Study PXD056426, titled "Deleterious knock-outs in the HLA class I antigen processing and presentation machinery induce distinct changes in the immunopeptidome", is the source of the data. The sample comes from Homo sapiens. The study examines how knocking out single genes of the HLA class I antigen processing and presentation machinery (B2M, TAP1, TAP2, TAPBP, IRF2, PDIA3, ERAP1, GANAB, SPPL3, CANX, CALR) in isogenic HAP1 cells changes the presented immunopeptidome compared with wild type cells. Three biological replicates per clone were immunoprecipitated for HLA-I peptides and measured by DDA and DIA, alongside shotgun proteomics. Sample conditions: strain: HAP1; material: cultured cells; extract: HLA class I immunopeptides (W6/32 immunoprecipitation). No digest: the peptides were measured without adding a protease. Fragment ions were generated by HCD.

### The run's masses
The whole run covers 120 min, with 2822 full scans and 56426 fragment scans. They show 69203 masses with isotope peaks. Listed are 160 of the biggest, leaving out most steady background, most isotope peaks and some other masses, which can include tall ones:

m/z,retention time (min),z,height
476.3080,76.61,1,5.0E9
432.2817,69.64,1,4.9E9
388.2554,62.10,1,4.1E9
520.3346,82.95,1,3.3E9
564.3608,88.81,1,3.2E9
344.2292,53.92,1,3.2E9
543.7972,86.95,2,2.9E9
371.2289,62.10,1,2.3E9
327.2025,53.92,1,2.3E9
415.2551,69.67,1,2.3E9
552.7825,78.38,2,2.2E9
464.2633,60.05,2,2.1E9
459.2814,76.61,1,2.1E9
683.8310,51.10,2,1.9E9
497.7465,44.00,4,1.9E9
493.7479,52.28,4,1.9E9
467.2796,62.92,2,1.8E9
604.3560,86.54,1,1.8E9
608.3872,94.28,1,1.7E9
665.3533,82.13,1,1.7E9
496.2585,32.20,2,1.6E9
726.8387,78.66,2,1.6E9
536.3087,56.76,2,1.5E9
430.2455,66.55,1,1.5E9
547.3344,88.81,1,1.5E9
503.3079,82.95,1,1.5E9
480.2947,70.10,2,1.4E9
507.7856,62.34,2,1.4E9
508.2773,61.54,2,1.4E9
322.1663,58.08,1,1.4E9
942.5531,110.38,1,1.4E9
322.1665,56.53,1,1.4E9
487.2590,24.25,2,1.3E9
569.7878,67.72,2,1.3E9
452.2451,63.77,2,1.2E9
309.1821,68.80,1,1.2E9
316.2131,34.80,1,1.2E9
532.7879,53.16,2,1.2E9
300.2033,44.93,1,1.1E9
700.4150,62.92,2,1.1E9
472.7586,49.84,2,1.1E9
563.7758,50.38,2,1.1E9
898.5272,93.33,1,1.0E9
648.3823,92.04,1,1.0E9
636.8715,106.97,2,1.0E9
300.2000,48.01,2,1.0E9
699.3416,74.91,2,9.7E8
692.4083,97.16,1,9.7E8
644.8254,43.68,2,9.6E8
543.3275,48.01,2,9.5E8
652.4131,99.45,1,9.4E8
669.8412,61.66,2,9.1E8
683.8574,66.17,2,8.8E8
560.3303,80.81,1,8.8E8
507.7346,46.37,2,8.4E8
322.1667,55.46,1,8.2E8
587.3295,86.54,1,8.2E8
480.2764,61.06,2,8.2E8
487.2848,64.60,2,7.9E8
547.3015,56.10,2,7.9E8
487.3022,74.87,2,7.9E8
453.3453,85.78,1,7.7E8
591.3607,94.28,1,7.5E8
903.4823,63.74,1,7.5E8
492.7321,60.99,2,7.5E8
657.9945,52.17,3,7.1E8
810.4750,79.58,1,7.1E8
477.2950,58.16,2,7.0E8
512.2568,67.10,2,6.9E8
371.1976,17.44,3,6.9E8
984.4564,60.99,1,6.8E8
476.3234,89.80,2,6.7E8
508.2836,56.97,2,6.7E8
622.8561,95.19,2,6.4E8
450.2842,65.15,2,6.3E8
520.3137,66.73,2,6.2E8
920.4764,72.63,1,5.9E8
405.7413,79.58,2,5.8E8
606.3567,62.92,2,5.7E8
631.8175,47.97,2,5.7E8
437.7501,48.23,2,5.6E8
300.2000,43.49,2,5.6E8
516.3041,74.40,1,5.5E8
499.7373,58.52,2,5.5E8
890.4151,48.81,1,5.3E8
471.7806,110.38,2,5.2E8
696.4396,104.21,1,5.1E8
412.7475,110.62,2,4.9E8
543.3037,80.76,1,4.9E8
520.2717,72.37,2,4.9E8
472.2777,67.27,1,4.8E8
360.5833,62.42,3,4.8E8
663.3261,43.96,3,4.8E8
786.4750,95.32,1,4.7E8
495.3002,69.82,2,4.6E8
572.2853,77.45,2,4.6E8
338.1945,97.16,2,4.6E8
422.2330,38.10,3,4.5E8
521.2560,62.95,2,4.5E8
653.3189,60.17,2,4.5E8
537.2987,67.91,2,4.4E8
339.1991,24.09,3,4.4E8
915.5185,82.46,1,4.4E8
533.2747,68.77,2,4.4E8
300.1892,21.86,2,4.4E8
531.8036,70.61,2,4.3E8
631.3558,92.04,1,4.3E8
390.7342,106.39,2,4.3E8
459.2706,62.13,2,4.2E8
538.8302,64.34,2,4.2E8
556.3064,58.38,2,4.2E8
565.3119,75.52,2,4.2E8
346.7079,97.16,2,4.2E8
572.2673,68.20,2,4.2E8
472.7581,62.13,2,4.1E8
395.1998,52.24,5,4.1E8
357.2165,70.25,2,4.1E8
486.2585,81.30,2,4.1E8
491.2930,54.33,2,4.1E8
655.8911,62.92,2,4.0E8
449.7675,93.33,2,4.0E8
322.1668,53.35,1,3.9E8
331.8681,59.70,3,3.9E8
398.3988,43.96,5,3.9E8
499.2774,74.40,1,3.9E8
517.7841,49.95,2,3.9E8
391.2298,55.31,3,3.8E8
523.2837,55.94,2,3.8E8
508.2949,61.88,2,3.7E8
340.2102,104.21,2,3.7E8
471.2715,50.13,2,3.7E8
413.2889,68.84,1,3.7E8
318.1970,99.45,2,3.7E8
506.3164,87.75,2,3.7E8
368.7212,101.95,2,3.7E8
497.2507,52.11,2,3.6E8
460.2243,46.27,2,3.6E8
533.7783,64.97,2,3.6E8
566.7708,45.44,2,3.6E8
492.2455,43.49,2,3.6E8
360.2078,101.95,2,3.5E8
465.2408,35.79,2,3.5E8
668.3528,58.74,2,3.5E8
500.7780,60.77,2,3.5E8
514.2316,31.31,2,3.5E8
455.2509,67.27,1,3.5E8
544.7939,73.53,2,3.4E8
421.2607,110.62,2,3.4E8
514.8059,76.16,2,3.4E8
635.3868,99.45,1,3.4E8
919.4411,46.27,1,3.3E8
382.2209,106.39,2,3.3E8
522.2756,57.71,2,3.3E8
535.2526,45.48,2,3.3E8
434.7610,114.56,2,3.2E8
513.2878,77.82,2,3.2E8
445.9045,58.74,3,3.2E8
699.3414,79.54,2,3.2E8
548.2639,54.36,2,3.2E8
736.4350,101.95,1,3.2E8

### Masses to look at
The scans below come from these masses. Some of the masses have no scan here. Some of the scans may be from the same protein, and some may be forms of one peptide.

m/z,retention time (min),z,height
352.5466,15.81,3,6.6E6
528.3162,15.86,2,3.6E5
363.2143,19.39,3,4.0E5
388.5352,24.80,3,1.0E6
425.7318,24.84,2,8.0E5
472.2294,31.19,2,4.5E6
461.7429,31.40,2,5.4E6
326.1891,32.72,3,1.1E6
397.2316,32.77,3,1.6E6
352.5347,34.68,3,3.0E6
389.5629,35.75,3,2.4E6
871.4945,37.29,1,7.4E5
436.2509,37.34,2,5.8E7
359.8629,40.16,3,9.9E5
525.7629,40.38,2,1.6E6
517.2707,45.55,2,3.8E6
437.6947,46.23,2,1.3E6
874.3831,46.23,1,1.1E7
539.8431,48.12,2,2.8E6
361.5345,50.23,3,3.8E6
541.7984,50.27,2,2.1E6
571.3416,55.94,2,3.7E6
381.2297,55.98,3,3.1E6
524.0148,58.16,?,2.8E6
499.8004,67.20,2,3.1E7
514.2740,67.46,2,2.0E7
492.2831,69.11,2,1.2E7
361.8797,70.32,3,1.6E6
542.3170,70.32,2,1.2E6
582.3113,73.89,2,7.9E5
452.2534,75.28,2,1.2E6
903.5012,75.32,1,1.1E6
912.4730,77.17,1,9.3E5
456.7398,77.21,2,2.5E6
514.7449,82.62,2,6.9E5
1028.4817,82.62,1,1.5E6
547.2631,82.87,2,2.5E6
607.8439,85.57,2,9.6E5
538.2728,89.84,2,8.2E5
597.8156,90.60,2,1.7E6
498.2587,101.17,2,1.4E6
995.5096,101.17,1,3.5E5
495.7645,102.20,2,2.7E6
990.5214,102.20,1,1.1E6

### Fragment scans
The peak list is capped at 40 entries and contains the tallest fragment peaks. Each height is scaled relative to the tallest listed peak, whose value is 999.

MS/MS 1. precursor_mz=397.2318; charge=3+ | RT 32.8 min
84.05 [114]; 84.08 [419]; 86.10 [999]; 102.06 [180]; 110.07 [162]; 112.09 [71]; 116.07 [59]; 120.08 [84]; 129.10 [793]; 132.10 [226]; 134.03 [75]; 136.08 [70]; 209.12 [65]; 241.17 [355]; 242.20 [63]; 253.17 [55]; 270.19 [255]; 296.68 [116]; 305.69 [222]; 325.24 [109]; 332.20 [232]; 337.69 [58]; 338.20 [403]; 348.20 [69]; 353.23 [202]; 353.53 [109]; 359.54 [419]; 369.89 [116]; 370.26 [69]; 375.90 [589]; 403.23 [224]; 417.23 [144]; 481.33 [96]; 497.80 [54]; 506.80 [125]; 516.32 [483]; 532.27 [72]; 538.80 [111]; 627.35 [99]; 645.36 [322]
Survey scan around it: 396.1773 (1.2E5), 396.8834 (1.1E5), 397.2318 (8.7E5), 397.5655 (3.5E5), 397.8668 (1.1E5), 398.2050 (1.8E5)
Fragment annotation: y1 +I at 132.10; y3 +RD at 403.23; y4 +L at 516.32; y5 +E at 645.36; b2 +RL at 270.19; b3 +M[+15.9949] at 417.23; b3++ at 209.12; b5++ +KE at 337.69; y5-H2O at 627.35; b2-NH3 at 253.17; b3-CH4SO at 353.23; b4-CH4SO at 481.33; a2 at 242.20; p-CH4SO+++ at 375.90; immonium E-H2O at 84.05; immonium K-NH3 at 84.08; immonium L/I at 86.10; immonium E at 102.06; immonium R-NH3 at 112.09
Likeliest peptide: RLM[+15.9949]KELRDI, probability 99%

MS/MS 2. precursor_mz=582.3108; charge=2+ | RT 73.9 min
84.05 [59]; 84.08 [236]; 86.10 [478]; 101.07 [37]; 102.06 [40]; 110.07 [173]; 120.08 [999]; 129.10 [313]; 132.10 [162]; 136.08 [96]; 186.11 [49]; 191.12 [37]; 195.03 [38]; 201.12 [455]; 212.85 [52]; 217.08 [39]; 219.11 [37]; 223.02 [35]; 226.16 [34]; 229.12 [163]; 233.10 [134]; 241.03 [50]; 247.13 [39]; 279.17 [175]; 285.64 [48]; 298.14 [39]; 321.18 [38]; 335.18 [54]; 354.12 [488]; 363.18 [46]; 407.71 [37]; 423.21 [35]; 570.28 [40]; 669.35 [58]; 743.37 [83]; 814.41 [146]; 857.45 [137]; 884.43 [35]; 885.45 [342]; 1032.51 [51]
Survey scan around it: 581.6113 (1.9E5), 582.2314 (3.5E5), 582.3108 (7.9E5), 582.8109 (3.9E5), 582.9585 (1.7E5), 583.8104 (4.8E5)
Fragment annotation: y1 +L at 132.10; y2 +F at 279.17; b7 at 743.37; b8 +A at 814.41; b8++ at 407.71; b9 +A at 885.45; b10 +F at 1032.51; b7-H2O++ at 363.18; a9 at 857.45; AF-CO internal at 191.12; ES internal at 217.08; AF internal at 219.11; immonium E-H2O at 84.05; immonium L/I at 86.10; immonium E at 102.06; immonium F at 120.08
Likeliest peptide: REAIESGAAFL, probability 90%

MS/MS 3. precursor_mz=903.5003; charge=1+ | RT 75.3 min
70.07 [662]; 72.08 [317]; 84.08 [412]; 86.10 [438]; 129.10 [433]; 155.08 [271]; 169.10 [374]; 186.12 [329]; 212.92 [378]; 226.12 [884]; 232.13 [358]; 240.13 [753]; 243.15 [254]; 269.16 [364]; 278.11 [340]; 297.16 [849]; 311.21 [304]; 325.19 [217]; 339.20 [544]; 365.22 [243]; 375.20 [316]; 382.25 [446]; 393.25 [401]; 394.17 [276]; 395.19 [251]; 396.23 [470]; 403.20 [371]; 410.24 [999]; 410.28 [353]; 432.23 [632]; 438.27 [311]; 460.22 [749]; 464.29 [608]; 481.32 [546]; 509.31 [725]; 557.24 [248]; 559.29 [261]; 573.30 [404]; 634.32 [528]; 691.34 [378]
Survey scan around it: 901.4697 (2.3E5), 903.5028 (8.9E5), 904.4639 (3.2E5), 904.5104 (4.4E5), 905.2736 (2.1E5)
Fragment annotation: y2 +NV at 232.13; y3 +Y at 395.19; y6 +PAA at 634.32; y7 +G at 691.34; b5 at 438.27; b6 +A at 509.31; a5 at 410.28; a6 at 481.32; GPA internal at 226.12; PAA internal at 240.13; GPAA internal at 297.16; LGPA internal at 339.20; PAAY internal at 403.20; immonium P at 70.07; immonium V at 72.08; immonium L/I at 86.10
Likeliest peptide: VLGPAAYNV, probability 99%

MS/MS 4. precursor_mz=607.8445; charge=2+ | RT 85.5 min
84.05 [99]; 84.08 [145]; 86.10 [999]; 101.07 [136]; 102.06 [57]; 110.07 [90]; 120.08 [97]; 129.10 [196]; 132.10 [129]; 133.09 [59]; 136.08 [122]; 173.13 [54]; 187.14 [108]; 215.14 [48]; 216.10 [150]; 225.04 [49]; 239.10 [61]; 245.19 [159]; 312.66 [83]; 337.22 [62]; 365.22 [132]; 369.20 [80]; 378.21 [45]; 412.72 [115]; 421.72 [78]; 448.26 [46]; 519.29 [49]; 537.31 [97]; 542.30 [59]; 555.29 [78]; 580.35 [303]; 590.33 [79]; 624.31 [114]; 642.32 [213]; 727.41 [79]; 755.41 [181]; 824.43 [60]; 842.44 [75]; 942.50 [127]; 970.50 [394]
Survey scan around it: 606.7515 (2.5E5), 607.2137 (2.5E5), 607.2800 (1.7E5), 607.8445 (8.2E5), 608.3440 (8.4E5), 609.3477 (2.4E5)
Fragment annotation: y1 +L at 132.10; y2 +L at 245.19; b5 at 555.29; b6 +S at 642.32; b7 +L at 755.41; b7++ at 378.21; b8 +S at 842.44; b8++ at 421.72; b9 +Q at 970.50; b10++ +L at 542.30; b6-H2O at 624.31; b6-H2O++ at 312.66; b7-H2O++ at 369.20; b8-H2O at 824.43; b8-H2O++ at 412.72; a7 at 727.41; a9 at 942.50; SQ internal at 216.10; immonium E-H2O at 84.05; immonium L/I at 86.10; immonium Q at 101.07; immonium E at 102.06
Likeliest peptide: REAPTSLSQLL, probability 99%

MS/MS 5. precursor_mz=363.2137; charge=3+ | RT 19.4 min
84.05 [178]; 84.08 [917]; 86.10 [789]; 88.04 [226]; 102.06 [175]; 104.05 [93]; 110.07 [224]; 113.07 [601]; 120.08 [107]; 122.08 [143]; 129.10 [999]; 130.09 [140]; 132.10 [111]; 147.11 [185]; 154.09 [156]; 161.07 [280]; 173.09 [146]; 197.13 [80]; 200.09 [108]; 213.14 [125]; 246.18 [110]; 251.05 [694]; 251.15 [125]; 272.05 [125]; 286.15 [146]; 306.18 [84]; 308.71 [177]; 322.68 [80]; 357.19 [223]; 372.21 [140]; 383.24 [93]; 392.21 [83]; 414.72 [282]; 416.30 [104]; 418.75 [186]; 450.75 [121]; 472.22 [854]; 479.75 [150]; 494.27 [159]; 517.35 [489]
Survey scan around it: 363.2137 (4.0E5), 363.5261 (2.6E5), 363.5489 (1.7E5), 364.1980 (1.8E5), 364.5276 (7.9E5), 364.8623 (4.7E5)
Fragment annotation: y1 +K at 147.11; y3 +RI at 416.30; y4 +T at 517.35; y5++ +V at 308.71; b2 +RE at 286.15; b3 +A at 357.19; b4 +D at 472.22; b7++ +VTR at 414.72; y1-H2O at 129.10; y1-NH3 at 130.09; immonium E-H2O at 84.05; immonium K-NH3 at 84.08; immonium L/I at 86.10; immonium D at 88.04; immonium E at 102.06
Likeliest peptide: READVTRIK, probability 99%

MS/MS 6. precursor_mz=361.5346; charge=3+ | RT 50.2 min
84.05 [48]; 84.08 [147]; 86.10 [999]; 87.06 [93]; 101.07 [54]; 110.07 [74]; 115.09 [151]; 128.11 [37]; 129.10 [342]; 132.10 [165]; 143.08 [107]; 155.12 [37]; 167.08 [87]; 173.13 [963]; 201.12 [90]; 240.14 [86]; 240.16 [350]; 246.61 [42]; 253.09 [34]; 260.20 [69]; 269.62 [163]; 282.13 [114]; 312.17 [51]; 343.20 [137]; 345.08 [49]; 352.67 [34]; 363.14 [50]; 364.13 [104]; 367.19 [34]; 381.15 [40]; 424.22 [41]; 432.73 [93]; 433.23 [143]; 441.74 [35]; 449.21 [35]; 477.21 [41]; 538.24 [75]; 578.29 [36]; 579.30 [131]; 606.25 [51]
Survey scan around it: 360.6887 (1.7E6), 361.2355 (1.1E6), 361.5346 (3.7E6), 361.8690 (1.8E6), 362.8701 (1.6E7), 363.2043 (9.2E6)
Fragment annotation: y1 +I at 132.10; y2 +K at 260.20; y7++ at 441.74; b2 +SL at 201.12; y7-H2O++ at 432.73; y7-NH3++ at 433.23; b5-H2O++ at 282.13; a2 at 173.13; DH internal at 253.09; QDH internal at 381.15; immonium E-H2O at 84.05; immonium K-NH3 at 84.08; immonium L/I at 86.10; immonium Q at 101.07; immonium H at 110.07
Likeliest peptide: SLQDHIEKI, probability 90%

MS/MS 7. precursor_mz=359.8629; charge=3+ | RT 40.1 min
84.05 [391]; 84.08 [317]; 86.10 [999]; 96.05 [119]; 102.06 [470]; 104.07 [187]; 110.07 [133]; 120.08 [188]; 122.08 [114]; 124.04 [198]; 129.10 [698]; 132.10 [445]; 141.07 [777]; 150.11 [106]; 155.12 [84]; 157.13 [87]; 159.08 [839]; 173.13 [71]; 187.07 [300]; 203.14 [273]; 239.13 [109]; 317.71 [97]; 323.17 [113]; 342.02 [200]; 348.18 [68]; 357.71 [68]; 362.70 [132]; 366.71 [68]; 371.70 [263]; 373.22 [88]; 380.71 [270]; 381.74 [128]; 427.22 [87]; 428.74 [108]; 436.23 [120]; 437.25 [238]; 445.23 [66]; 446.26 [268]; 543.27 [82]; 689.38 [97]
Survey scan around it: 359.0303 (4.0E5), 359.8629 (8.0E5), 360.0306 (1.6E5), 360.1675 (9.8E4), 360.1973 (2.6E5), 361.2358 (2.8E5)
Fragment annotation: y1 +L at 132.10; y2 +A at 203.14; y5++ +RFK at 317.71; y6++ +Q at 381.74; y7++ +E at 446.26; b2 +GE at 187.07; y6-NH3++ at 373.22; y7-H2O++ at 437.25; a2 at 159.08; immonium E-H2O at 84.05; immonium K-NH3 at 84.08; immonium L/I at 86.10; immonium E at 102.06; immonium F at 120.08
Likeliest peptide: GEEQRFKAL, probability 99%

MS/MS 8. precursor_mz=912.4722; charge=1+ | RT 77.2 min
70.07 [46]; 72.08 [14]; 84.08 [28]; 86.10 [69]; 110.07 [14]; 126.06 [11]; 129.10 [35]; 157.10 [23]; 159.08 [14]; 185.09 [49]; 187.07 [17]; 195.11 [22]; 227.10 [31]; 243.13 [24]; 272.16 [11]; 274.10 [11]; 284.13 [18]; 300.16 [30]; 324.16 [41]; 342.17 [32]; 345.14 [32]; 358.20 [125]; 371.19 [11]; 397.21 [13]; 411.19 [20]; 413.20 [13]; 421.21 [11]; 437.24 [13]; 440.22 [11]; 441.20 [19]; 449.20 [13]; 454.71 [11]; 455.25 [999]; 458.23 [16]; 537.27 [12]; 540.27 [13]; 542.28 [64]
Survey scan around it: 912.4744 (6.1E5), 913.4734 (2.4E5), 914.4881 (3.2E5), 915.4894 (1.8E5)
Fragment annotation: y3 +PEL at 358.20; y4 +P at 455.25; y5 +S at 542.28; b2 +GE at 187.07; b3 +I at 300.16; b4 +A at 371.19; b5 +S at 458.23; y2-H2O at 243.13; y4-H2O at 437.24; b5-H2O at 440.22; b6-H2O at 537.27; a2 at 159.08; a3 at 272.16; SP-CO internal at 157.10; SP internal at 185.09; PP internal at 195.11; PE internal at 227.10; PPE internal at 324.16; SPPE internal at 411.19; immonium P at 70.07; immonium L/I at 86.10
Likeliest peptide: GEIASPPEL, probability 99%

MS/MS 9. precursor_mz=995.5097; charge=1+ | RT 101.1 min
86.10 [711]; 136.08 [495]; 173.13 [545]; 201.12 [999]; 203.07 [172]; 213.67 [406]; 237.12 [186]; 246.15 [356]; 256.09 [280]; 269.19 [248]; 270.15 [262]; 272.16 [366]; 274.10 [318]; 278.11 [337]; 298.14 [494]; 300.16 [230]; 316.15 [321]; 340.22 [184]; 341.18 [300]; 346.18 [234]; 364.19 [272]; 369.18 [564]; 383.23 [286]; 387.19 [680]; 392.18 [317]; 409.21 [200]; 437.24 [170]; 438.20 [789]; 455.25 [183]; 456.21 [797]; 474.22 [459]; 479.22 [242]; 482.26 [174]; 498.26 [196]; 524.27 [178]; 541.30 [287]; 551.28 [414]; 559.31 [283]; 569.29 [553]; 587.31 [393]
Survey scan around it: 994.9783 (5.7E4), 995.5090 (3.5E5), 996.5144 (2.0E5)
Fragment annotation: y2 +NL at 246.15; y3 +Y at 409.21; b2 +SL at 201.12; b3 +A at 272.16; b4 +D at 387.19; b5 +S at 474.22; b6 +L at 587.31; b4-H2O at 369.18; b5-H2O at 456.21; b6-H2O at 569.29; a2 at 173.13; a6 at 559.31; DS internal at 203.07; ADS-H2O internal at 256.09; ADS internal at 274.10; YN internal at 278.11; DSL-H2O internal at 298.14; LAD internal at 300.16; DSL internal at 316.15; SLY-H2O internal at 346.18; SLY internal at 364.19; DSLY internal at 479.22; immonium L/I at 86.10; immonium Y at 136.08
Likeliest peptide: SLADSLYNL, probability 99%

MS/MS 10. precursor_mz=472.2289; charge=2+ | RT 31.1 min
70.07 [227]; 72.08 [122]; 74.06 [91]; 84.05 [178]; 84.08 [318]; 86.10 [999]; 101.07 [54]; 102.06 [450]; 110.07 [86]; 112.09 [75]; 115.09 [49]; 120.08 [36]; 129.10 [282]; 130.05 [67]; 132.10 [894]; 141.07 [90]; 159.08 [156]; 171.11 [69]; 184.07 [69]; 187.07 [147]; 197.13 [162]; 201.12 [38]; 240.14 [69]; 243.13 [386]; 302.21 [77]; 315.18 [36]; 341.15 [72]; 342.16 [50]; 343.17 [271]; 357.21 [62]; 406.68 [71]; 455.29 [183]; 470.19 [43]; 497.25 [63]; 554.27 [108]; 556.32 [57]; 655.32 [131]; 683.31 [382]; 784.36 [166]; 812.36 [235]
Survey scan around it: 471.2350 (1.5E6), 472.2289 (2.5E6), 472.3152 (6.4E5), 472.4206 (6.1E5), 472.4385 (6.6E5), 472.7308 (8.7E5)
Fragment annotation: y1 +L at 132.10; b2 +GE at 187.07; b3 +R at 343.17; b5 +PG at 497.25; b6 +G at 554.27; b7 +E at 683.31; b7++ at 342.16; b8 +E at 812.36; b8++ at 406.68; y2-H2O at 243.13; a2 at 159.08; a3 at 315.18; a7 at 655.32; a8 at 784.36; PGGE internal at 341.15; PGGEE internal at 470.19; immonium P at 70.07; immonium E-H2O at 84.05; immonium L/I at 86.10; immonium E at 102.06; immonium R-NH3 at 112.09
Likeliest peptide: GERPGGEEL, probability 99%

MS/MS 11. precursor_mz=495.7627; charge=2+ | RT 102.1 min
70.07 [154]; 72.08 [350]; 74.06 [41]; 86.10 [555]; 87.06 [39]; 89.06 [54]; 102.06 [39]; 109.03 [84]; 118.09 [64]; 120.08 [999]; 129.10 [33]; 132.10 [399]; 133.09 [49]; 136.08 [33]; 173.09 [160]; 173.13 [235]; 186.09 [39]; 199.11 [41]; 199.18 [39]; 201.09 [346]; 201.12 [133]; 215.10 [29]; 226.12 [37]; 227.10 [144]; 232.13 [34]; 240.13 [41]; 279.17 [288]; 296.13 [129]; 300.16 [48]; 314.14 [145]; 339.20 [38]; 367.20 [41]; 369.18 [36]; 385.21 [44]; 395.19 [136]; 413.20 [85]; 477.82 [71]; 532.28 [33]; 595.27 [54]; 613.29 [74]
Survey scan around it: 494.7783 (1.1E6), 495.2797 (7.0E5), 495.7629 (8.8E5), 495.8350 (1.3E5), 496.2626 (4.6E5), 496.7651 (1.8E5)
Fragment annotation: y1 +L at 132.10; y2 +F at 279.17; b2 +AE at 201.09; b3 +V at 300.16; b6 +PES at 613.29; b6-H2O at 595.27; a2 at 173.09; PE-CO internal at 199.11; PE internal at 227.10; PES-H2O internal at 296.13; PES internal at 314.14; VPES internal at 413.20; immonium P at 70.07; immonium V at 72.08; immonium L/I at 86.10; immonium E at 102.06; immonium F at 120.08
Likeliest peptide: AEVPESVFL, probability 98%

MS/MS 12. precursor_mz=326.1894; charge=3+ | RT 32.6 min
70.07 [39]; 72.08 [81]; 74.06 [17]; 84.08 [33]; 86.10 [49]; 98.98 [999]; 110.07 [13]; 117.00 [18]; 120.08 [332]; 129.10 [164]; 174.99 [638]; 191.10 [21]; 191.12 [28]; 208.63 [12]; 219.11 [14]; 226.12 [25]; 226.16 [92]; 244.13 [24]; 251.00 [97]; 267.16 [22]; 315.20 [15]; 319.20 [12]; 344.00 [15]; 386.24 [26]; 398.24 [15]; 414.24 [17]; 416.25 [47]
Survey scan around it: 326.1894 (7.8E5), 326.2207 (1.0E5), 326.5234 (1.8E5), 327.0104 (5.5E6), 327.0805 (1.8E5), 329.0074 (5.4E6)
Fragment annotation: y2 +TA at 191.10; y3 +K at 319.20; y4 +P at 416.25; y4++ at 208.63; b2 +FA at 219.11; y4-H2O at 398.24; a2 at 191.12; ADKV internal at 414.24; immonium P at 70.07; immonium V at 72.08; immonium T at 74.06; immonium K-NH3 at 84.08; immonium F at 120.08
Likeliest peptide: FADKVPKTA, probability 99%

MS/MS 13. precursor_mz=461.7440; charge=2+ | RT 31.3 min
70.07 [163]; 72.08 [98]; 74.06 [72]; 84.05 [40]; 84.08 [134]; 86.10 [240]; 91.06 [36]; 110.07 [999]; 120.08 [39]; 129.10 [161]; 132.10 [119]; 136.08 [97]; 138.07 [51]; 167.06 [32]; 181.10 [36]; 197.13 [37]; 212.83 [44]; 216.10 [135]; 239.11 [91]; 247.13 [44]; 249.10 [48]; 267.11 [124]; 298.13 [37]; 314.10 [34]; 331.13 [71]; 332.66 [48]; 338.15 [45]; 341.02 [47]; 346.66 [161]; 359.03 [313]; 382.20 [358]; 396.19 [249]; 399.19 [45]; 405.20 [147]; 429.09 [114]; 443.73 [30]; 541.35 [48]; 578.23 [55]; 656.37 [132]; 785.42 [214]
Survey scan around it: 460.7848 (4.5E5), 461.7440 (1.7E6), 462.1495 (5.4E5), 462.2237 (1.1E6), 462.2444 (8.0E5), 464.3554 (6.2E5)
Fragment annotation: y1 +L at 132.10; y5 at 541.35; y6 +D at 656.37; y7 +E at 785.42; b2 +HE at 267.11; b5++ +DRG at 298.13; b6++ +P at 346.66; b7++ +V at 396.19; b2-H2O at 249.10; b5-NH3 at 578.23; b6-NH3++ at 338.15; a2 at 239.11; PV internal at 197.13; immonium P at 70.07; immonium V at 72.08; immonium E-H2O at 84.05; immonium L/I at 86.10; immonium H at 110.07
Likeliest peptide: HEDRGPVL, probability 99%

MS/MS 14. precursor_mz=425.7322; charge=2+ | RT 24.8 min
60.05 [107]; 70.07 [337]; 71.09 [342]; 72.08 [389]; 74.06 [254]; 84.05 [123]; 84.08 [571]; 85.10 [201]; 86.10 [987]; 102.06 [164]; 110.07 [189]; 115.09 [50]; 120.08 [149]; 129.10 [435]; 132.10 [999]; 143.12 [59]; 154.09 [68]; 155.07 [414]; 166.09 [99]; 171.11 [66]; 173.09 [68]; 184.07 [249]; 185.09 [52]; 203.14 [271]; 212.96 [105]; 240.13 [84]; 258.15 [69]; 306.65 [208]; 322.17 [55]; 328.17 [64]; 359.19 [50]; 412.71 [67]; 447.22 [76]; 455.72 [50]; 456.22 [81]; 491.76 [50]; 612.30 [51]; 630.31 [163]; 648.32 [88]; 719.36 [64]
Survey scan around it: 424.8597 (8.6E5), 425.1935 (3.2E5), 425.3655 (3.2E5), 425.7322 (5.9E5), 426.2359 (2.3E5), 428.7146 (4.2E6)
Fragment annotation: y1 +L at 132.10; y2 +A at 203.14; b2 +KE at 258.15; b3 +T at 359.19; b6 +STT at 648.32; b7 +A at 719.36; b2-H2O at 240.13; b6-H2O at 630.31; immonium S at 60.05; immonium T at 74.06; immonium E-H2O at 84.05; immonium K-NH3 at 84.08; immonium L/I at 86.10; immonium E at 102.06
Likeliest peptide: KETSTTAL, probability 99%

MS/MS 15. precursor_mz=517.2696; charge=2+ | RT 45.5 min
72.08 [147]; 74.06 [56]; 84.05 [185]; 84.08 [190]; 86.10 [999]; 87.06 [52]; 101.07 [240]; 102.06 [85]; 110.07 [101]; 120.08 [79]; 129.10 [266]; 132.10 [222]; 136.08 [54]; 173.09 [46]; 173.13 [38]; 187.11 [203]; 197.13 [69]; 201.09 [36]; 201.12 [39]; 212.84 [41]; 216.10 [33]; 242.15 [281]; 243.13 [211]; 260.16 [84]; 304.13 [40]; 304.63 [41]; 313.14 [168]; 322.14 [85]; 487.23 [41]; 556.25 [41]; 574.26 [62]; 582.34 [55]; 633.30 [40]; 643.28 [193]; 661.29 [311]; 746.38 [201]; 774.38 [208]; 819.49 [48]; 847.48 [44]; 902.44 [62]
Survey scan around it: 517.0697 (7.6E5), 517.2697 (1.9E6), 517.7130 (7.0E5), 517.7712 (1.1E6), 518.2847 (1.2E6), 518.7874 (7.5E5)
Fragment annotation: y1 +L at 132.10; y2 +Q at 260.16; b4 at 487.23; b5 +S at 574.26; b6 +S at 661.29; b7 +L at 774.38; b8 +Q at 902.44; y2-H2O at 242.15; y2-NH3 at 243.13; b5-H2O at 556.25; b6-H2O at 643.28; b6-H2O++ at 322.14; a6 at 633.30; a7 at 746.38; SL-CO internal at 173.13; SL internal at 201.12; immonium E-H2O at 84.05; immonium L/I at 86.10; immonium N at 87.06; immonium Q at 101.07; immonium E at 102.06
Likeliest peptide: RESNSSLQL, probability 99%

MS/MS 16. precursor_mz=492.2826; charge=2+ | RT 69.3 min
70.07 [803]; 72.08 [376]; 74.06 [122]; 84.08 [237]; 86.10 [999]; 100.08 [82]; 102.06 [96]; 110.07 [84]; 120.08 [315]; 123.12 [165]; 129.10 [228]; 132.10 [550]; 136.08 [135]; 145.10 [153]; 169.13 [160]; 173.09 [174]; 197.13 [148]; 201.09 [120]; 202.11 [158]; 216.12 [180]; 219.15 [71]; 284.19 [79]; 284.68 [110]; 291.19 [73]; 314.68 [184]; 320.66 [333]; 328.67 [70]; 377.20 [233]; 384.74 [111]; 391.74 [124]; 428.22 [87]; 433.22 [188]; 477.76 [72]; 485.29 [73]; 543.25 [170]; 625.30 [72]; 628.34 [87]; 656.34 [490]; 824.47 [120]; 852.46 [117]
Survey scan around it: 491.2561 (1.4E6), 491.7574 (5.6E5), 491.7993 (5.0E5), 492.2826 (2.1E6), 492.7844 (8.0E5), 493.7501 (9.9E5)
Fragment annotation: y1 +L at 132.10; b2 +AE at 201.09; b4 +AR at 428.22; b5 +D at 543.25; b6 +I at 656.34; b6++ at 328.67; b7++ +P at 377.20; b8 +V at 852.46; a2 at 173.09; a6 at 628.34; a8 at 824.47; PV-CO internal at 169.13; PV internal at 197.13; immonium P at 70.07; immonium V at 72.08; immonium L/I at 86.10; immonium E at 102.06
Likeliest peptide: AEARDIPVL, probability 99%

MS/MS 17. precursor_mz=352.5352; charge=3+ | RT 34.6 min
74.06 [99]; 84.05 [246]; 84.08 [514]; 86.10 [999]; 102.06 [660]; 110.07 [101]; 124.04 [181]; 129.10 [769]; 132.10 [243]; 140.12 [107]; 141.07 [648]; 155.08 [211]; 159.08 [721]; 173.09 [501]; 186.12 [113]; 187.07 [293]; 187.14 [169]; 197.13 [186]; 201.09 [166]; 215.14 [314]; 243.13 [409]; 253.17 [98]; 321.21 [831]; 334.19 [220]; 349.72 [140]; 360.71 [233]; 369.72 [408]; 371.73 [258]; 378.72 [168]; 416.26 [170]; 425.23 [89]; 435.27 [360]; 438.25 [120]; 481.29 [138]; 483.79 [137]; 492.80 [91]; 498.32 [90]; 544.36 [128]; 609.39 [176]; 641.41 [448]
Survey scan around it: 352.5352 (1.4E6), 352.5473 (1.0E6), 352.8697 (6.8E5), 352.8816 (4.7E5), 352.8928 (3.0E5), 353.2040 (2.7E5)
Fragment annotation: y1 +L at 132.10; y7++ at 378.72; y8++ +L at 435.27; b2 +GE at 187.07; y2-H2O at 243.13; y7-H2O++ at 369.72; b4-H2O at 438.25; a2 at 159.08; immonium E-H2O at 84.05; immonium K-NH3 at 84.08; immonium L/I at 86.10; immonium E at 102.06
Likeliest peptide: GELRGPGKEL, probability 90%

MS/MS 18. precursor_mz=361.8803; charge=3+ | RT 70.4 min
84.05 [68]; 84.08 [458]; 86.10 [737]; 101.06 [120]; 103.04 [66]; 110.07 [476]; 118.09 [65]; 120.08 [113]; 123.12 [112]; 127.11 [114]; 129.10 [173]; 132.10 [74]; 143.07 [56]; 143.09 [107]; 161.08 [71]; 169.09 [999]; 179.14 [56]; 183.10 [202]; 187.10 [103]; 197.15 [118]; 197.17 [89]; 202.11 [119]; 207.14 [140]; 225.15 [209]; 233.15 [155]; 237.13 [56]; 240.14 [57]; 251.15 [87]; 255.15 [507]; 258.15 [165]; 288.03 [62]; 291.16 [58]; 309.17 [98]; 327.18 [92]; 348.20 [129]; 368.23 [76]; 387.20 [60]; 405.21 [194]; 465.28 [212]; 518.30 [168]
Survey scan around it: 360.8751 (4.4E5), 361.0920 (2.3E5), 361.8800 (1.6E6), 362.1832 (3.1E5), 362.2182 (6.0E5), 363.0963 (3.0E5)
Fragment annotation: y1 +V at 118.09; y2 +H at 255.15; y3 +L at 368.23; y4 +P at 465.28; y4++ at 233.15; b2 +KE at 258.15; b3 +F at 405.21; b4 +L at 518.30; y2-H2O at 237.13; b2-H2O at 240.14; b3-H2O at 387.20; LH internal at 251.15; PLH internal at 348.20; immonium E-H2O at 84.05; immonium K-NH3 at 84.08; immonium L/I at 86.10; immonium H at 110.07; immonium F at 120.08
Likeliest peptide: KEFLTPLHV, probability 99%

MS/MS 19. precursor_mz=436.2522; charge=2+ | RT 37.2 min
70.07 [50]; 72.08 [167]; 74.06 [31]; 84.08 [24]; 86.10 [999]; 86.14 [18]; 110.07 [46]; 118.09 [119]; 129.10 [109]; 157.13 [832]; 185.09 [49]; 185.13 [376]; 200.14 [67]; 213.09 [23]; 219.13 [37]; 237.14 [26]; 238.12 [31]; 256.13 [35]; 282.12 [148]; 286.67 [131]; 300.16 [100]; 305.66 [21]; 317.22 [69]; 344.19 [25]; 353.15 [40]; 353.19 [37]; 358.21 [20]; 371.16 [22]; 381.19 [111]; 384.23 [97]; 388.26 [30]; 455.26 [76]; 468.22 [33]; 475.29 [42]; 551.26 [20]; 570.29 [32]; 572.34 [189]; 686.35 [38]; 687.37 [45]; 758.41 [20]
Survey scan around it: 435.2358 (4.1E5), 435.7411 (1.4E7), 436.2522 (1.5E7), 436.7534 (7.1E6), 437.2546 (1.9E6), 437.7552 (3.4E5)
Fragment annotation: y1 +V at 118.09; y3 +KA at 317.22; y4 +A at 388.26; y5 +S at 475.29; y6 +P at 572.34; y6++ at 286.67; y7 +D at 687.37; y7++ at 344.19; y8 +A at 758.41; b2 +LA at 185.13; b3 +D at 300.16; a2 at 157.13; PS internal at 185.09; AK internal at 200.14; DP internal at 213.09; PSA-H2O internal at 238.12; PSA internal at 256.13; SAKA internal at 358.21; ADPS internal at 371.16; PSAK internal at 384.23; PSAKA internal at 455.26; immonium P at 70.07; immonium V at 72.08; immonium K-NH3 at 84.08; immonium L/I at 86.10
Likeliest peptide: LADPSAKAV, probability 99%

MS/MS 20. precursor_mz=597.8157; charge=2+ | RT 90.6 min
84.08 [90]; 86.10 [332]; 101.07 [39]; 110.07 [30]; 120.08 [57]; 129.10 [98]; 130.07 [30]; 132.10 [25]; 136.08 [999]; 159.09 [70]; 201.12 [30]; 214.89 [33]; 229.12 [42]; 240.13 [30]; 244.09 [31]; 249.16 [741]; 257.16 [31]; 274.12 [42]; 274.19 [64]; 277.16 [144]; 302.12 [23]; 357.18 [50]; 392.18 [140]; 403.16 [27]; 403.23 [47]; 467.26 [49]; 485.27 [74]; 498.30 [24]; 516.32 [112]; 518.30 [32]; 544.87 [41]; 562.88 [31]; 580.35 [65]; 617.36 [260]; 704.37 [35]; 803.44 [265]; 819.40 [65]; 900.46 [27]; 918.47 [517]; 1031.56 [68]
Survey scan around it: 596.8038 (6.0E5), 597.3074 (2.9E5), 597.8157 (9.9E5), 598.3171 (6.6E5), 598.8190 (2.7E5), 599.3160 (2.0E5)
Fragment annotation: y2 +RV at 274.19; y3 +E at 403.23; y4 +I at 516.32; y5 +T at 617.36; y6 +W at 803.44; y7 +D at 918.47; y8 +L at 1031.56; b2 +YL at 277.16; b3 +D at 392.18; y2-NH3 at 257.16; y4-H2O at 498.30; y7-H2O at 900.46; a2 at 249.16; LD-CO internal at 201.12; LD internal at 229.12; DW-CO internal at 274.12; DW internal at 302.12; DWT internal at 403.16; immonium L/I at 86.10; immonium Y at 136.08; immonium W at 159.09
Likeliest peptide: YLDWTIERV, probability 99%

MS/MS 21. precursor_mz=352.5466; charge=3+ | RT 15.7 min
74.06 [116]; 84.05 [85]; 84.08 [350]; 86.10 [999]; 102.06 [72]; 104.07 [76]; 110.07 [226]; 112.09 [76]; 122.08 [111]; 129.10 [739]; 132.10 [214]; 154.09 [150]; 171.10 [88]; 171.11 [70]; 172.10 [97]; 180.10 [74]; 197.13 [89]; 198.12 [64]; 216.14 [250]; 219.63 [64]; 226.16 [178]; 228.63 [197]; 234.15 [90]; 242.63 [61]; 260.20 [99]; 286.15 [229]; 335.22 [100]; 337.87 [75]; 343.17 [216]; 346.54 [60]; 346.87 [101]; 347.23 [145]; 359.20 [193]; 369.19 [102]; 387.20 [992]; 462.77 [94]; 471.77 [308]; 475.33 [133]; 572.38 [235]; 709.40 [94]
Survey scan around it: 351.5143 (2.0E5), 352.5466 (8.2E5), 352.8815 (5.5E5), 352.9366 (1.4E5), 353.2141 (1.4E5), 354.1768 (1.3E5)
Fragment annotation: y1 +L at 132.10; y2 +K at 260.20; y3 +S at 347.23; y4 +K at 475.33; y5 +P at 572.38; y6++ +P at 335.22; b2 +RE at 286.15; b3 +T at 387.20; b4++ +P at 242.63; b6 +PK at 709.40; b8++ +SK at 462.77; b3-H2O at 369.19; a3 at 359.20; p-H2O+++ at 346.54; p-NH3+++ at 346.87; KS-H2O internal at 198.12; KS internal at 216.14; PK internal at 226.16; immonium T at 74.06; immonium E-H2O at 84.05; immonium K-NH3 at 84.08; immonium L/I at 86.10; immonium E at 102.06; immonium R-NH3 at 112.09
Likeliest peptide: RETPPKSKL, probability 99%

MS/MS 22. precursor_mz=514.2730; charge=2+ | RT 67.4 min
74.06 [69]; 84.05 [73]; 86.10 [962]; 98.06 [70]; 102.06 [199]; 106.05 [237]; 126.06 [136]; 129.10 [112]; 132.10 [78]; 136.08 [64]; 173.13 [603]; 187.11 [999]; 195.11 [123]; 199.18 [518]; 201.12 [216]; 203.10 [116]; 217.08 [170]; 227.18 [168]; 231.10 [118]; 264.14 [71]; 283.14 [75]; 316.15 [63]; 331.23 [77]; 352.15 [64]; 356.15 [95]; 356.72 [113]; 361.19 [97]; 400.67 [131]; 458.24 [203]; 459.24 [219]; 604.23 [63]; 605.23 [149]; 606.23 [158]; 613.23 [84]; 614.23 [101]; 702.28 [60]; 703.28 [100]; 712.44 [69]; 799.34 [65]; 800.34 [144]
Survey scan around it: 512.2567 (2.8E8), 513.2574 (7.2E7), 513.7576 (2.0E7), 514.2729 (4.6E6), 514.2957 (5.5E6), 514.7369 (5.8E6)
Fragment annotation: none made
Likeliest peptide: no peptide assigned

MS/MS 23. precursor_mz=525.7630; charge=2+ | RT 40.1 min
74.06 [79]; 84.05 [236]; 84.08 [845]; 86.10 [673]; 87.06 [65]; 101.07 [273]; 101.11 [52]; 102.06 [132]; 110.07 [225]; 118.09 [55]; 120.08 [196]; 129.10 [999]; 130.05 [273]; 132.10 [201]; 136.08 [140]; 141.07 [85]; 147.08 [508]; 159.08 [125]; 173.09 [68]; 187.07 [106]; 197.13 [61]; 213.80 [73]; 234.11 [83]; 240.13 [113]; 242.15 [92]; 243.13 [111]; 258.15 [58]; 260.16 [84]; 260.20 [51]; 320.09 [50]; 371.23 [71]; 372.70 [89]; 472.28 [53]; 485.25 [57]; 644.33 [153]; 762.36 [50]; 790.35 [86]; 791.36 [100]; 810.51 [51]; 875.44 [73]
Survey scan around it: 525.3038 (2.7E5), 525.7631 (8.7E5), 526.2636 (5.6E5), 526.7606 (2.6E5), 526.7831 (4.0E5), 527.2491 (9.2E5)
Fragment annotation: y1 +L at 132.10; y2 +Q at 260.16; b2 +KE at 258.15; b3 +L at 371.23; b4 +T at 472.28; b6 +GD at 644.33; b7 +M[+15.9949] at 791.36; y2-H2O at 242.15; y2-NH3 at 243.13; b2-H2O at 240.13; a1 at 101.11; GDM[+15.9949] internal at 320.09; immonium T at 74.06; immonium E-H2O at 84.05; immonium K-NH3 at 84.08; immonium L/I at 86.10; immonium Q at 101.07; immonium E at 102.06
Likeliest peptide: KELTGDM[+15.9949]QL, probability 99%

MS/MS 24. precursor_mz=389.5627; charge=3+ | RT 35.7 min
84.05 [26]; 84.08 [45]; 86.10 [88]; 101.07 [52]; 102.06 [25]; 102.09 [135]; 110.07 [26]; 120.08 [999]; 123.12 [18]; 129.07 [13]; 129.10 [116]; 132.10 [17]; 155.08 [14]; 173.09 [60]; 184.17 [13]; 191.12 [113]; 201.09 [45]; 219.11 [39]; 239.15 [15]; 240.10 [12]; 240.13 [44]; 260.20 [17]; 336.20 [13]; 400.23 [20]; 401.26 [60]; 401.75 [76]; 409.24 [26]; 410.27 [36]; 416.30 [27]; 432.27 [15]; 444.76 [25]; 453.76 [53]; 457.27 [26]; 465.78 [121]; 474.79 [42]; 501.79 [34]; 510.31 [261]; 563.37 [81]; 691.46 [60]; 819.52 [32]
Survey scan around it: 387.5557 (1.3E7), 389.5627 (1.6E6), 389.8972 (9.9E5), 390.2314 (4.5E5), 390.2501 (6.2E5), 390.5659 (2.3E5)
Fragment annotation: y1 +L at 132.10; y2 +K at 260.20; y3 +R at 416.30; y4 +F at 563.37; y5 +K at 691.46; y6 +Q at 819.52; y6++ at 410.27; y7++ +E at 474.79; y8++ +A at 510.31; b2 +FA at 219.11; y6-NH3++ at 401.75; y7-H2O++ at 465.78; y8-NH3++ at 501.79; a2 at 191.12; AE-CO internal at 173.09; AE internal at 201.09; KFR internal at 432.27; immonium E-H2O at 84.05; immonium K-NH3 at 84.08; immonium L/I at 86.10; immonium Q at 101.07; immonium E at 102.06; immonium F at 120.08
Likeliest peptide: FAEQKFRKL, probability 99%

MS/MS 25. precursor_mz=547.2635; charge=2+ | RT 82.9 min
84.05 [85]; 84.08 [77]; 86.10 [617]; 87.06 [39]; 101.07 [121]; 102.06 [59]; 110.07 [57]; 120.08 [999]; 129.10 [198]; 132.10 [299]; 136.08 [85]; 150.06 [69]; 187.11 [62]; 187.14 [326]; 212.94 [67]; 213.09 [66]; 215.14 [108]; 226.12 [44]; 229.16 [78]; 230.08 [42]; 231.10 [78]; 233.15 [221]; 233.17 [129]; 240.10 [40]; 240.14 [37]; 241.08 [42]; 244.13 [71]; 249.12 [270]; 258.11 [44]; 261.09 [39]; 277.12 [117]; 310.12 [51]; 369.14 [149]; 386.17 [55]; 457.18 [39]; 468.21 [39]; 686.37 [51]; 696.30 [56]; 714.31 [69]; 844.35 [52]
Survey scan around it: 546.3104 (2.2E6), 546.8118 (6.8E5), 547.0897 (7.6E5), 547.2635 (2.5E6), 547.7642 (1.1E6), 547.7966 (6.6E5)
Fragment annotation: y1 +L at 132.10; y2 +T at 233.15; b2 +QE at 258.11; b3 +Q at 386.17; b6 +VDN at 714.31; y2-H2O at 215.14; b2-H2O at 240.10; b2-NH3 at 241.08; b3-NH3 at 369.14; b4-NH3 at 468.21; b6-H2O at 696.30; b7-NH3 at 844.35; a1 at 101.07; DN internal at 230.08; FT internal at 249.12; immonium E-H2O at 84.05; immonium L/I at 86.10; immonium N at 87.06; immonium E at 102.06; immonium F at 120.08
Likeliest peptide: QEQVDNFTL, probability 99%

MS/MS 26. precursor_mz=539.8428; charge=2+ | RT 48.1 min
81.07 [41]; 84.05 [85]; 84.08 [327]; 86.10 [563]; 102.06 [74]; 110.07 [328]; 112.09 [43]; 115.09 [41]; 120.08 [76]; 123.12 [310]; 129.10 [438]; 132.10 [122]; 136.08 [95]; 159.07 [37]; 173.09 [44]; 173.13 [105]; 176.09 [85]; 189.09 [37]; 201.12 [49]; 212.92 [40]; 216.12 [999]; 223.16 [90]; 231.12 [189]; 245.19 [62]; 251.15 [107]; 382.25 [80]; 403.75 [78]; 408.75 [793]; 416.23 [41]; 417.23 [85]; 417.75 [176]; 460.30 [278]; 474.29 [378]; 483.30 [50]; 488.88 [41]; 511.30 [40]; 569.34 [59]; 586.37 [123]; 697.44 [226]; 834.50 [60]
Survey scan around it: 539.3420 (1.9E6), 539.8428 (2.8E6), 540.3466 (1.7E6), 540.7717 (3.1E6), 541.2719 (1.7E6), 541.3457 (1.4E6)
Fragment annotation: y1 +L at 132.10; y2 +I at 245.19; y3 +H at 382.25; b5 at 569.34; b6 +K at 697.44; b7 +H at 834.50; b7++ at 417.75; b8++ +I at 474.29; b7-H2O++ at 408.75; HI-CO internal at 223.16; HI internal at 251.15; immonium E-H2O at 84.05; immonium K-NH3 at 84.08; immonium L/I at 86.10; immonium E at 102.06; immonium H at 110.07; immonium R-NH3 at 112.09
Likeliest peptide: REGLIKHIL, probability 65%; alternatively RKDLAIHIL, probability 20%

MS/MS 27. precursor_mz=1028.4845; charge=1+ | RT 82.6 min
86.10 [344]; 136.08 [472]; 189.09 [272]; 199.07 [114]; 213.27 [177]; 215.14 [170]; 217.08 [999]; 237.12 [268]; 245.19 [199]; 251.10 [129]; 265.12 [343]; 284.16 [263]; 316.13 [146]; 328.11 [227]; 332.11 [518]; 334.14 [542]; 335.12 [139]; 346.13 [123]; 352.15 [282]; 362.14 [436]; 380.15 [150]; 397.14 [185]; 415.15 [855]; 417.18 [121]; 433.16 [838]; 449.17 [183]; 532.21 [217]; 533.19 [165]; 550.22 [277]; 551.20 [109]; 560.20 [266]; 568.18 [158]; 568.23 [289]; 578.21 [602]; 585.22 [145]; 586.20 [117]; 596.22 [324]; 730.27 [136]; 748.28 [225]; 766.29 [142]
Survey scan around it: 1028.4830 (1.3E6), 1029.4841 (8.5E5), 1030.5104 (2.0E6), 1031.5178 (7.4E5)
Fragment annotation: y2 +LL at 245.19; b2 +SE at 217.08; b3 +D at 332.11; b4 +T at 433.16; b5 +Y at 596.22; b4-H2O at 415.15; b5-H2O at 578.21; b7-H2O at 766.29; a2 at 189.09; TL internal at 215.14; TY-CO internal at 237.12; YS internal at 251.10; TY internal at 265.12; EDT-H2O internal at 328.11; TYS-H2O internal at 334.14; EDT internal at 346.13; TYS internal at 352.15; DTY-H2O internal at 362.14; DTY internal at 380.15; immonium L/I at 86.10; immonium Y at 136.08
Likeliest peptide: SEDTYSTLL, probability 99%

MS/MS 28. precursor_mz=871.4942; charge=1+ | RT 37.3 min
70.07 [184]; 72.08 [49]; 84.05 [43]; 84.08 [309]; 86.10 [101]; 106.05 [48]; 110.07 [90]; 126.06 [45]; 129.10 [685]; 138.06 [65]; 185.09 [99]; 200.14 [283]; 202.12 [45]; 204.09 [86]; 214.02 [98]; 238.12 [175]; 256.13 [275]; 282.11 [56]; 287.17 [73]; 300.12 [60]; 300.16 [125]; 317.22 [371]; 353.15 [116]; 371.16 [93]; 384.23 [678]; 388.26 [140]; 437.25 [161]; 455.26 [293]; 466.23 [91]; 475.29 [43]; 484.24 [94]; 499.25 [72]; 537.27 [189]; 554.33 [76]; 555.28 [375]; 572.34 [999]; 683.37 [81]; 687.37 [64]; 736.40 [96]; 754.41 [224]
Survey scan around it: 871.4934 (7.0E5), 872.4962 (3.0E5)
Same neutral mass as scan 19, in a different charge state and at about the same time. Recurring here: that scan's b3, y3, y4, y5, y6 and y7.
Fragment annotation: y3 +KAV at 317.22; y4 +A at 388.26; y5 +S at 475.29; y6 +P at 572.34; y7 +D at 687.37; b3 +LAD at 300.16; b5 +PS at 484.24; b6 +A at 555.28; b7 +K at 683.37; b8 +A at 754.41; y6-H2O at 554.33; b5-H2O at 466.23; b6-H2O at 537.27; b8-H2O at 736.40; PS internal at 185.09; AK internal at 200.14; PSA-H2O internal at 238.12; PSA internal at 256.13; DPS-H2O internal at 282.11; SAK internal at 287.17; DPS internal at 300.12; ADPS internal at 371.16; PSAK internal at 384.23; PSAKA internal at 455.26; immonium P at 70.07; immonium V at 72.08; immonium K-NH3 at 84.08; immonium L/I at 86.10
Likeliest peptide: LADPSAKAV, probability 99%

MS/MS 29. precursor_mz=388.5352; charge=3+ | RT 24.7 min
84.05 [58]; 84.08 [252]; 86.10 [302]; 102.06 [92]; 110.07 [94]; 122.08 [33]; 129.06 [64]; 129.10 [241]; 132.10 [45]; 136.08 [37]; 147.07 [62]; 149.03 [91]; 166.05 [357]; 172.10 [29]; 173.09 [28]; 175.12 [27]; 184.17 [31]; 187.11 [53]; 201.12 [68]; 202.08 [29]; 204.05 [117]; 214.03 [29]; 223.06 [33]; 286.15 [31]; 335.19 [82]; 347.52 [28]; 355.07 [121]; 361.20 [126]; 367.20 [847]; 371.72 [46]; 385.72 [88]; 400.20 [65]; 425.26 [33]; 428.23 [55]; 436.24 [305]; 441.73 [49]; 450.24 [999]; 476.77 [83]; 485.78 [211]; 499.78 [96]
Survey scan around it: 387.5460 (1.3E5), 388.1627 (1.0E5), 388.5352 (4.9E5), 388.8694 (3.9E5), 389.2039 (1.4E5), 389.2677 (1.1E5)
Fragment annotation: y1 +M[+15.9949] at 166.05; b2 +RE at 286.15; b3 +N at 400.20; b5++ +IR at 335.19; b6++ +T at 385.72; b7++ +E at 450.24; b8++ +V at 499.78; y2-CH4SO at 201.12; b7-NH3++ at 441.73; p-CH4SO+++ at 367.20; immonium E-H2O at 84.05; immonium L/I at 86.10; immonium E at 102.06
Likeliest peptide: RENIRTEVM[+15.9949], probability 99%

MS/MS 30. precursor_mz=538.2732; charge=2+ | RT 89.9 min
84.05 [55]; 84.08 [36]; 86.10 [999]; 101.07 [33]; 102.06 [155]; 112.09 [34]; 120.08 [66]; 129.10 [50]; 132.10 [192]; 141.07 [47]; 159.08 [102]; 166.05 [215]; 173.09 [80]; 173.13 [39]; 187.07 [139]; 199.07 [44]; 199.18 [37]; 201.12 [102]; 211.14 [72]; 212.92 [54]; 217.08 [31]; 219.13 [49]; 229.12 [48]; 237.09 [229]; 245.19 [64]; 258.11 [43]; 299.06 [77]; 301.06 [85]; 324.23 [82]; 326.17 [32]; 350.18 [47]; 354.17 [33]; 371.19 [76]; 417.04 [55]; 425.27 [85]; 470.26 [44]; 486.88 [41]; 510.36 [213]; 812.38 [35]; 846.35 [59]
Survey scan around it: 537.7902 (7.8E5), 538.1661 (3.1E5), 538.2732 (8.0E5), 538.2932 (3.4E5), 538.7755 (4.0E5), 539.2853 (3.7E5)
Fragment annotation: y1 +M[+15.9949] at 166.05; y2 +A at 237.09; y3 +I at 350.18; b2 +GE at 187.07; y2-CH4SO at 173.09; a2 at 159.08; TD-H2O internal at 199.07; PL internal at 211.14; TD internal at 217.08; PLL internal at 324.23; DPL internal at 326.17; immonium E-H2O at 84.05; immonium L/I at 86.10; immonium E at 102.06
Likeliest peptide: GETDPLLIAM[+15.9949], probability 90%

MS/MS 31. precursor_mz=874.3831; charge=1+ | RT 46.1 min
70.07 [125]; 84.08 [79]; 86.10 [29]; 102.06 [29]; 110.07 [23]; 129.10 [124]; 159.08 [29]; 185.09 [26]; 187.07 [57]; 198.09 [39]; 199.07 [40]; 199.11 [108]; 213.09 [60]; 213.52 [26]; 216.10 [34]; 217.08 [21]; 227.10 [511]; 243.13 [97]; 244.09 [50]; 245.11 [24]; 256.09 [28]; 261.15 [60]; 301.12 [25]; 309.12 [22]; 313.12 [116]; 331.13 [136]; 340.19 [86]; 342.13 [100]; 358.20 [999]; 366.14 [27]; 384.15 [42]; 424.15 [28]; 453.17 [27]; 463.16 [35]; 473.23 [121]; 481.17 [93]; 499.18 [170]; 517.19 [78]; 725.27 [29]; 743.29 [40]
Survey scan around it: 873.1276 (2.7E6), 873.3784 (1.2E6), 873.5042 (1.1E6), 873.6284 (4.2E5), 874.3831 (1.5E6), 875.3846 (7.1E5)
Fragment annotation: y2 +EL at 261.15; y3 +P at 358.20; y4 +D at 473.23; b2 +GE at 187.07; b3 +G at 244.09; b4 +G at 301.12; b6 +TD at 517.19; b8 +PE at 743.29; y2-H2O at 243.13; y3-H2O at 340.19; b5-H2O at 384.15; b6-H2O at 499.18; b8-H2O at 725.27; a2 at 159.08; a3 at 216.10; DP-CO internal at 185.09; TD-H2O internal at 199.07; PE-CO internal at 199.11; DP internal at 213.09; TD internal at 217.08; PE internal at 227.10; GGTD internal at 331.13; DPE internal at 342.13; immonium P at 70.07; immonium L/I at 86.10; immonium E at 102.06
Likeliest peptide: GEGGTDPEL, probability 99%

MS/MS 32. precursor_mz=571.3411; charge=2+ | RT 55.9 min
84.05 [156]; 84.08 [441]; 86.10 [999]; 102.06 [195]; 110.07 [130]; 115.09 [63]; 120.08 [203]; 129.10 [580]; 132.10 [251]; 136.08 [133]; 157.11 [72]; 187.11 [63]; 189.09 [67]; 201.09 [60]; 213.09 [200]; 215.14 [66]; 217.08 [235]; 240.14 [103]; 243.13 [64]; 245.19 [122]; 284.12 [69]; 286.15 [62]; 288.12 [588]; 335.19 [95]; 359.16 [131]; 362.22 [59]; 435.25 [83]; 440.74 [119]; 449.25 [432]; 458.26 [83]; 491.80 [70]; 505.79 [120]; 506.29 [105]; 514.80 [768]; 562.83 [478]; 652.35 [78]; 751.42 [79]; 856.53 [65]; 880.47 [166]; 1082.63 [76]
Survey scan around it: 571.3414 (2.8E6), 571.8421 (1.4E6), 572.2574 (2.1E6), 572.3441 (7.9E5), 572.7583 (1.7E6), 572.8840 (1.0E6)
Fragment annotation: y1 +L at 132.10; y2 +L at 245.19; y7 at 856.53; b2 +RE at 286.15; b5++ +IRN at 335.19; b7++ +VE at 449.25; b8++ +L at 505.79; b5-NH3 at 652.35; b6-NH3 at 751.42; b7-NH3 at 880.47; b7-NH3++ at 440.74; p-NH3++ at 562.83; immonium E-H2O at 84.05; immonium L/I at 86.10; immonium E at 102.06
Likeliest peptide: REIRNVELL, probability 95%

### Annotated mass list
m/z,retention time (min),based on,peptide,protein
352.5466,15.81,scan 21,RETPPKSKL,HP1BP3
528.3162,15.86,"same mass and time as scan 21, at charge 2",RETPPKSKL,HP1BP3
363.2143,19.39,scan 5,READVTRIK,TNKS2
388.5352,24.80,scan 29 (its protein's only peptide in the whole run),RENIRTEVM[+15.9949],GAMT (rests on one peptide)
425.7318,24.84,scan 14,KETSTTAL,NCOA6
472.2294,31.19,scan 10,GERPGGEEL,MRM1
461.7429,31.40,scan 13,HEDRGPVL,ASCC3
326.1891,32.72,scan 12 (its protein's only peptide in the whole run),FADKVPKTA,PPIA (rests on one peptide)
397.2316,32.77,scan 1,RLM[+15.9949]KELRDI,UBE2Q1 (or a close relative)
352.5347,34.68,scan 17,GELRGPGKEL,MRNIP
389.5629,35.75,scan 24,FAEQKFRKL,CAMSAP2
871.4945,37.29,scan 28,LADPSAKAV,TNKS2 (or a close relative)
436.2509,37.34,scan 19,LADPSAKAV,TNKS2 (or a close relative)
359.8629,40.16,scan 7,GEEQRFKAL,ARHGAP35
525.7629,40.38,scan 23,KELTGDM[+15.9949]QL,ASCC3
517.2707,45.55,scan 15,RESNSSLQL,KCTD3
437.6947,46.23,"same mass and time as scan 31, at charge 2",GEGGTDPEL,ANAPC2
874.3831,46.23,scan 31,GEGGTDPEL,ANAPC2
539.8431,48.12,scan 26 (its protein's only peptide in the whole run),REGLIKHIL (uncertain),"OCRL, if the peptide is right (rests on one peptide)"
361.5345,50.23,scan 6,SLQDHIEKI,UTRN
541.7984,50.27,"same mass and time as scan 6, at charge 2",SLQDHIEKI,UTRN
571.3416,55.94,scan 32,REIRNVELL,ANAPC2
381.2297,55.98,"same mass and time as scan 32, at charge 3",REIRNVELL,ANAPC2
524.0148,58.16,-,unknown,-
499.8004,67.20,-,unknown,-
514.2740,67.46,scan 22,unknown,-
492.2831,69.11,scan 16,AEARDIPVL,MRM1
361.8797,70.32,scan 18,KEFLTPLHV,TNKS2
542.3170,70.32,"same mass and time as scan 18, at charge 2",KEFLTPLHV,TNKS2
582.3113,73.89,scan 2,REAIESGAAFL,ASCC3
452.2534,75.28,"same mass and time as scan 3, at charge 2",VLGPAAYNV,IMMT
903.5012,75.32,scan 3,VLGPAAYNV,IMMT
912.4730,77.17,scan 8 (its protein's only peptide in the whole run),GEIASPPEL,TICAM1 (rests on one peptide)
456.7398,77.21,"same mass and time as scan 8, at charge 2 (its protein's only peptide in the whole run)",GEIASPPEL,TICAM1 (rests on one peptide)
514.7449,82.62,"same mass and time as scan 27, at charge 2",SEDTYSTLL,FAM193A
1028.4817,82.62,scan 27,SEDTYSTLL,FAM193A
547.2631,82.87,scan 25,QEQVDNFTL,IMMT
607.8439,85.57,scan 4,REAPTSLSQLL,NCOA6
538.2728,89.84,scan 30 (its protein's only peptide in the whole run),GETDPLLIAM[+15.9949],POLR2F (rests on one peptide)
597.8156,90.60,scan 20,YLDWTIERV,KCTD3
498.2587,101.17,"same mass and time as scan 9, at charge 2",SLADSLYNL,CAMSAP2
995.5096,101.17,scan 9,SLADSLYNL,CAMSAP2
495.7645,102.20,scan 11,AEVPESVFL,TNFAIP2
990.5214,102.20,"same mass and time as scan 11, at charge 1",AEVPESVFL,TNFAIP2

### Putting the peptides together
- Scans 2, 13 and 23: 3 peptides of Activating signal cointegrator 1 complex subunit 3 (ASCC3, Q8N3C0). These scans cover residues 87-97, 562-570 and 617-624 of its 2202 residues.
- Scans 3 and 25: 2 peptides of MICOS complex subunit MIC60 (IMMT, Q16891). These scans cover residues 89-97 and 529-537 of its 758 residues.
- Scans 4 and 14: 2 peptides of Nuclear receptor coactivator 6 (NCOA6, Q14686). These scans cover residues 1485-1495 and 1973-1980 of its 2063 residues.
- Scans 5, 18, 19 and 28: 3 peptides of Poly [ADP-ribose] polymerase tankyrase-2 (TNKS2, Q9H2K2). These scans cover residues 163-171, 340-348 and 398-406 of its 1166 residues. 1 of the peptides could also come from a close relative.
- Scans 9 and 24: 2 peptides of Calmodulin-regulated spectrin-associated protein 2 (CAMSAP2, Q08AD1). These scans cover residues 282-290 and 700-708 of its 1489 residues.
- Scans 10 and 16: 2 peptides of rRNA methyltransferase 1, mitochondrial (MRM1, Q6IN84). These scans cover residues 27-35 and 92-100 of its 353 residues.
- Scans 15 and 20: 2 peptides of BTB/POZ domain-containing protein KCTD3 (KCTD3, Q9Y597). These scans cover residues 224-232 and 624-632 of its 815 residues.
- Scans 31 and 32: 2 peptides of Anaphase-promoting complex subunit 2 (ANAPC2, Q9UJX6). These scans cover residues 191-199 and 537-545 of its 822 residues.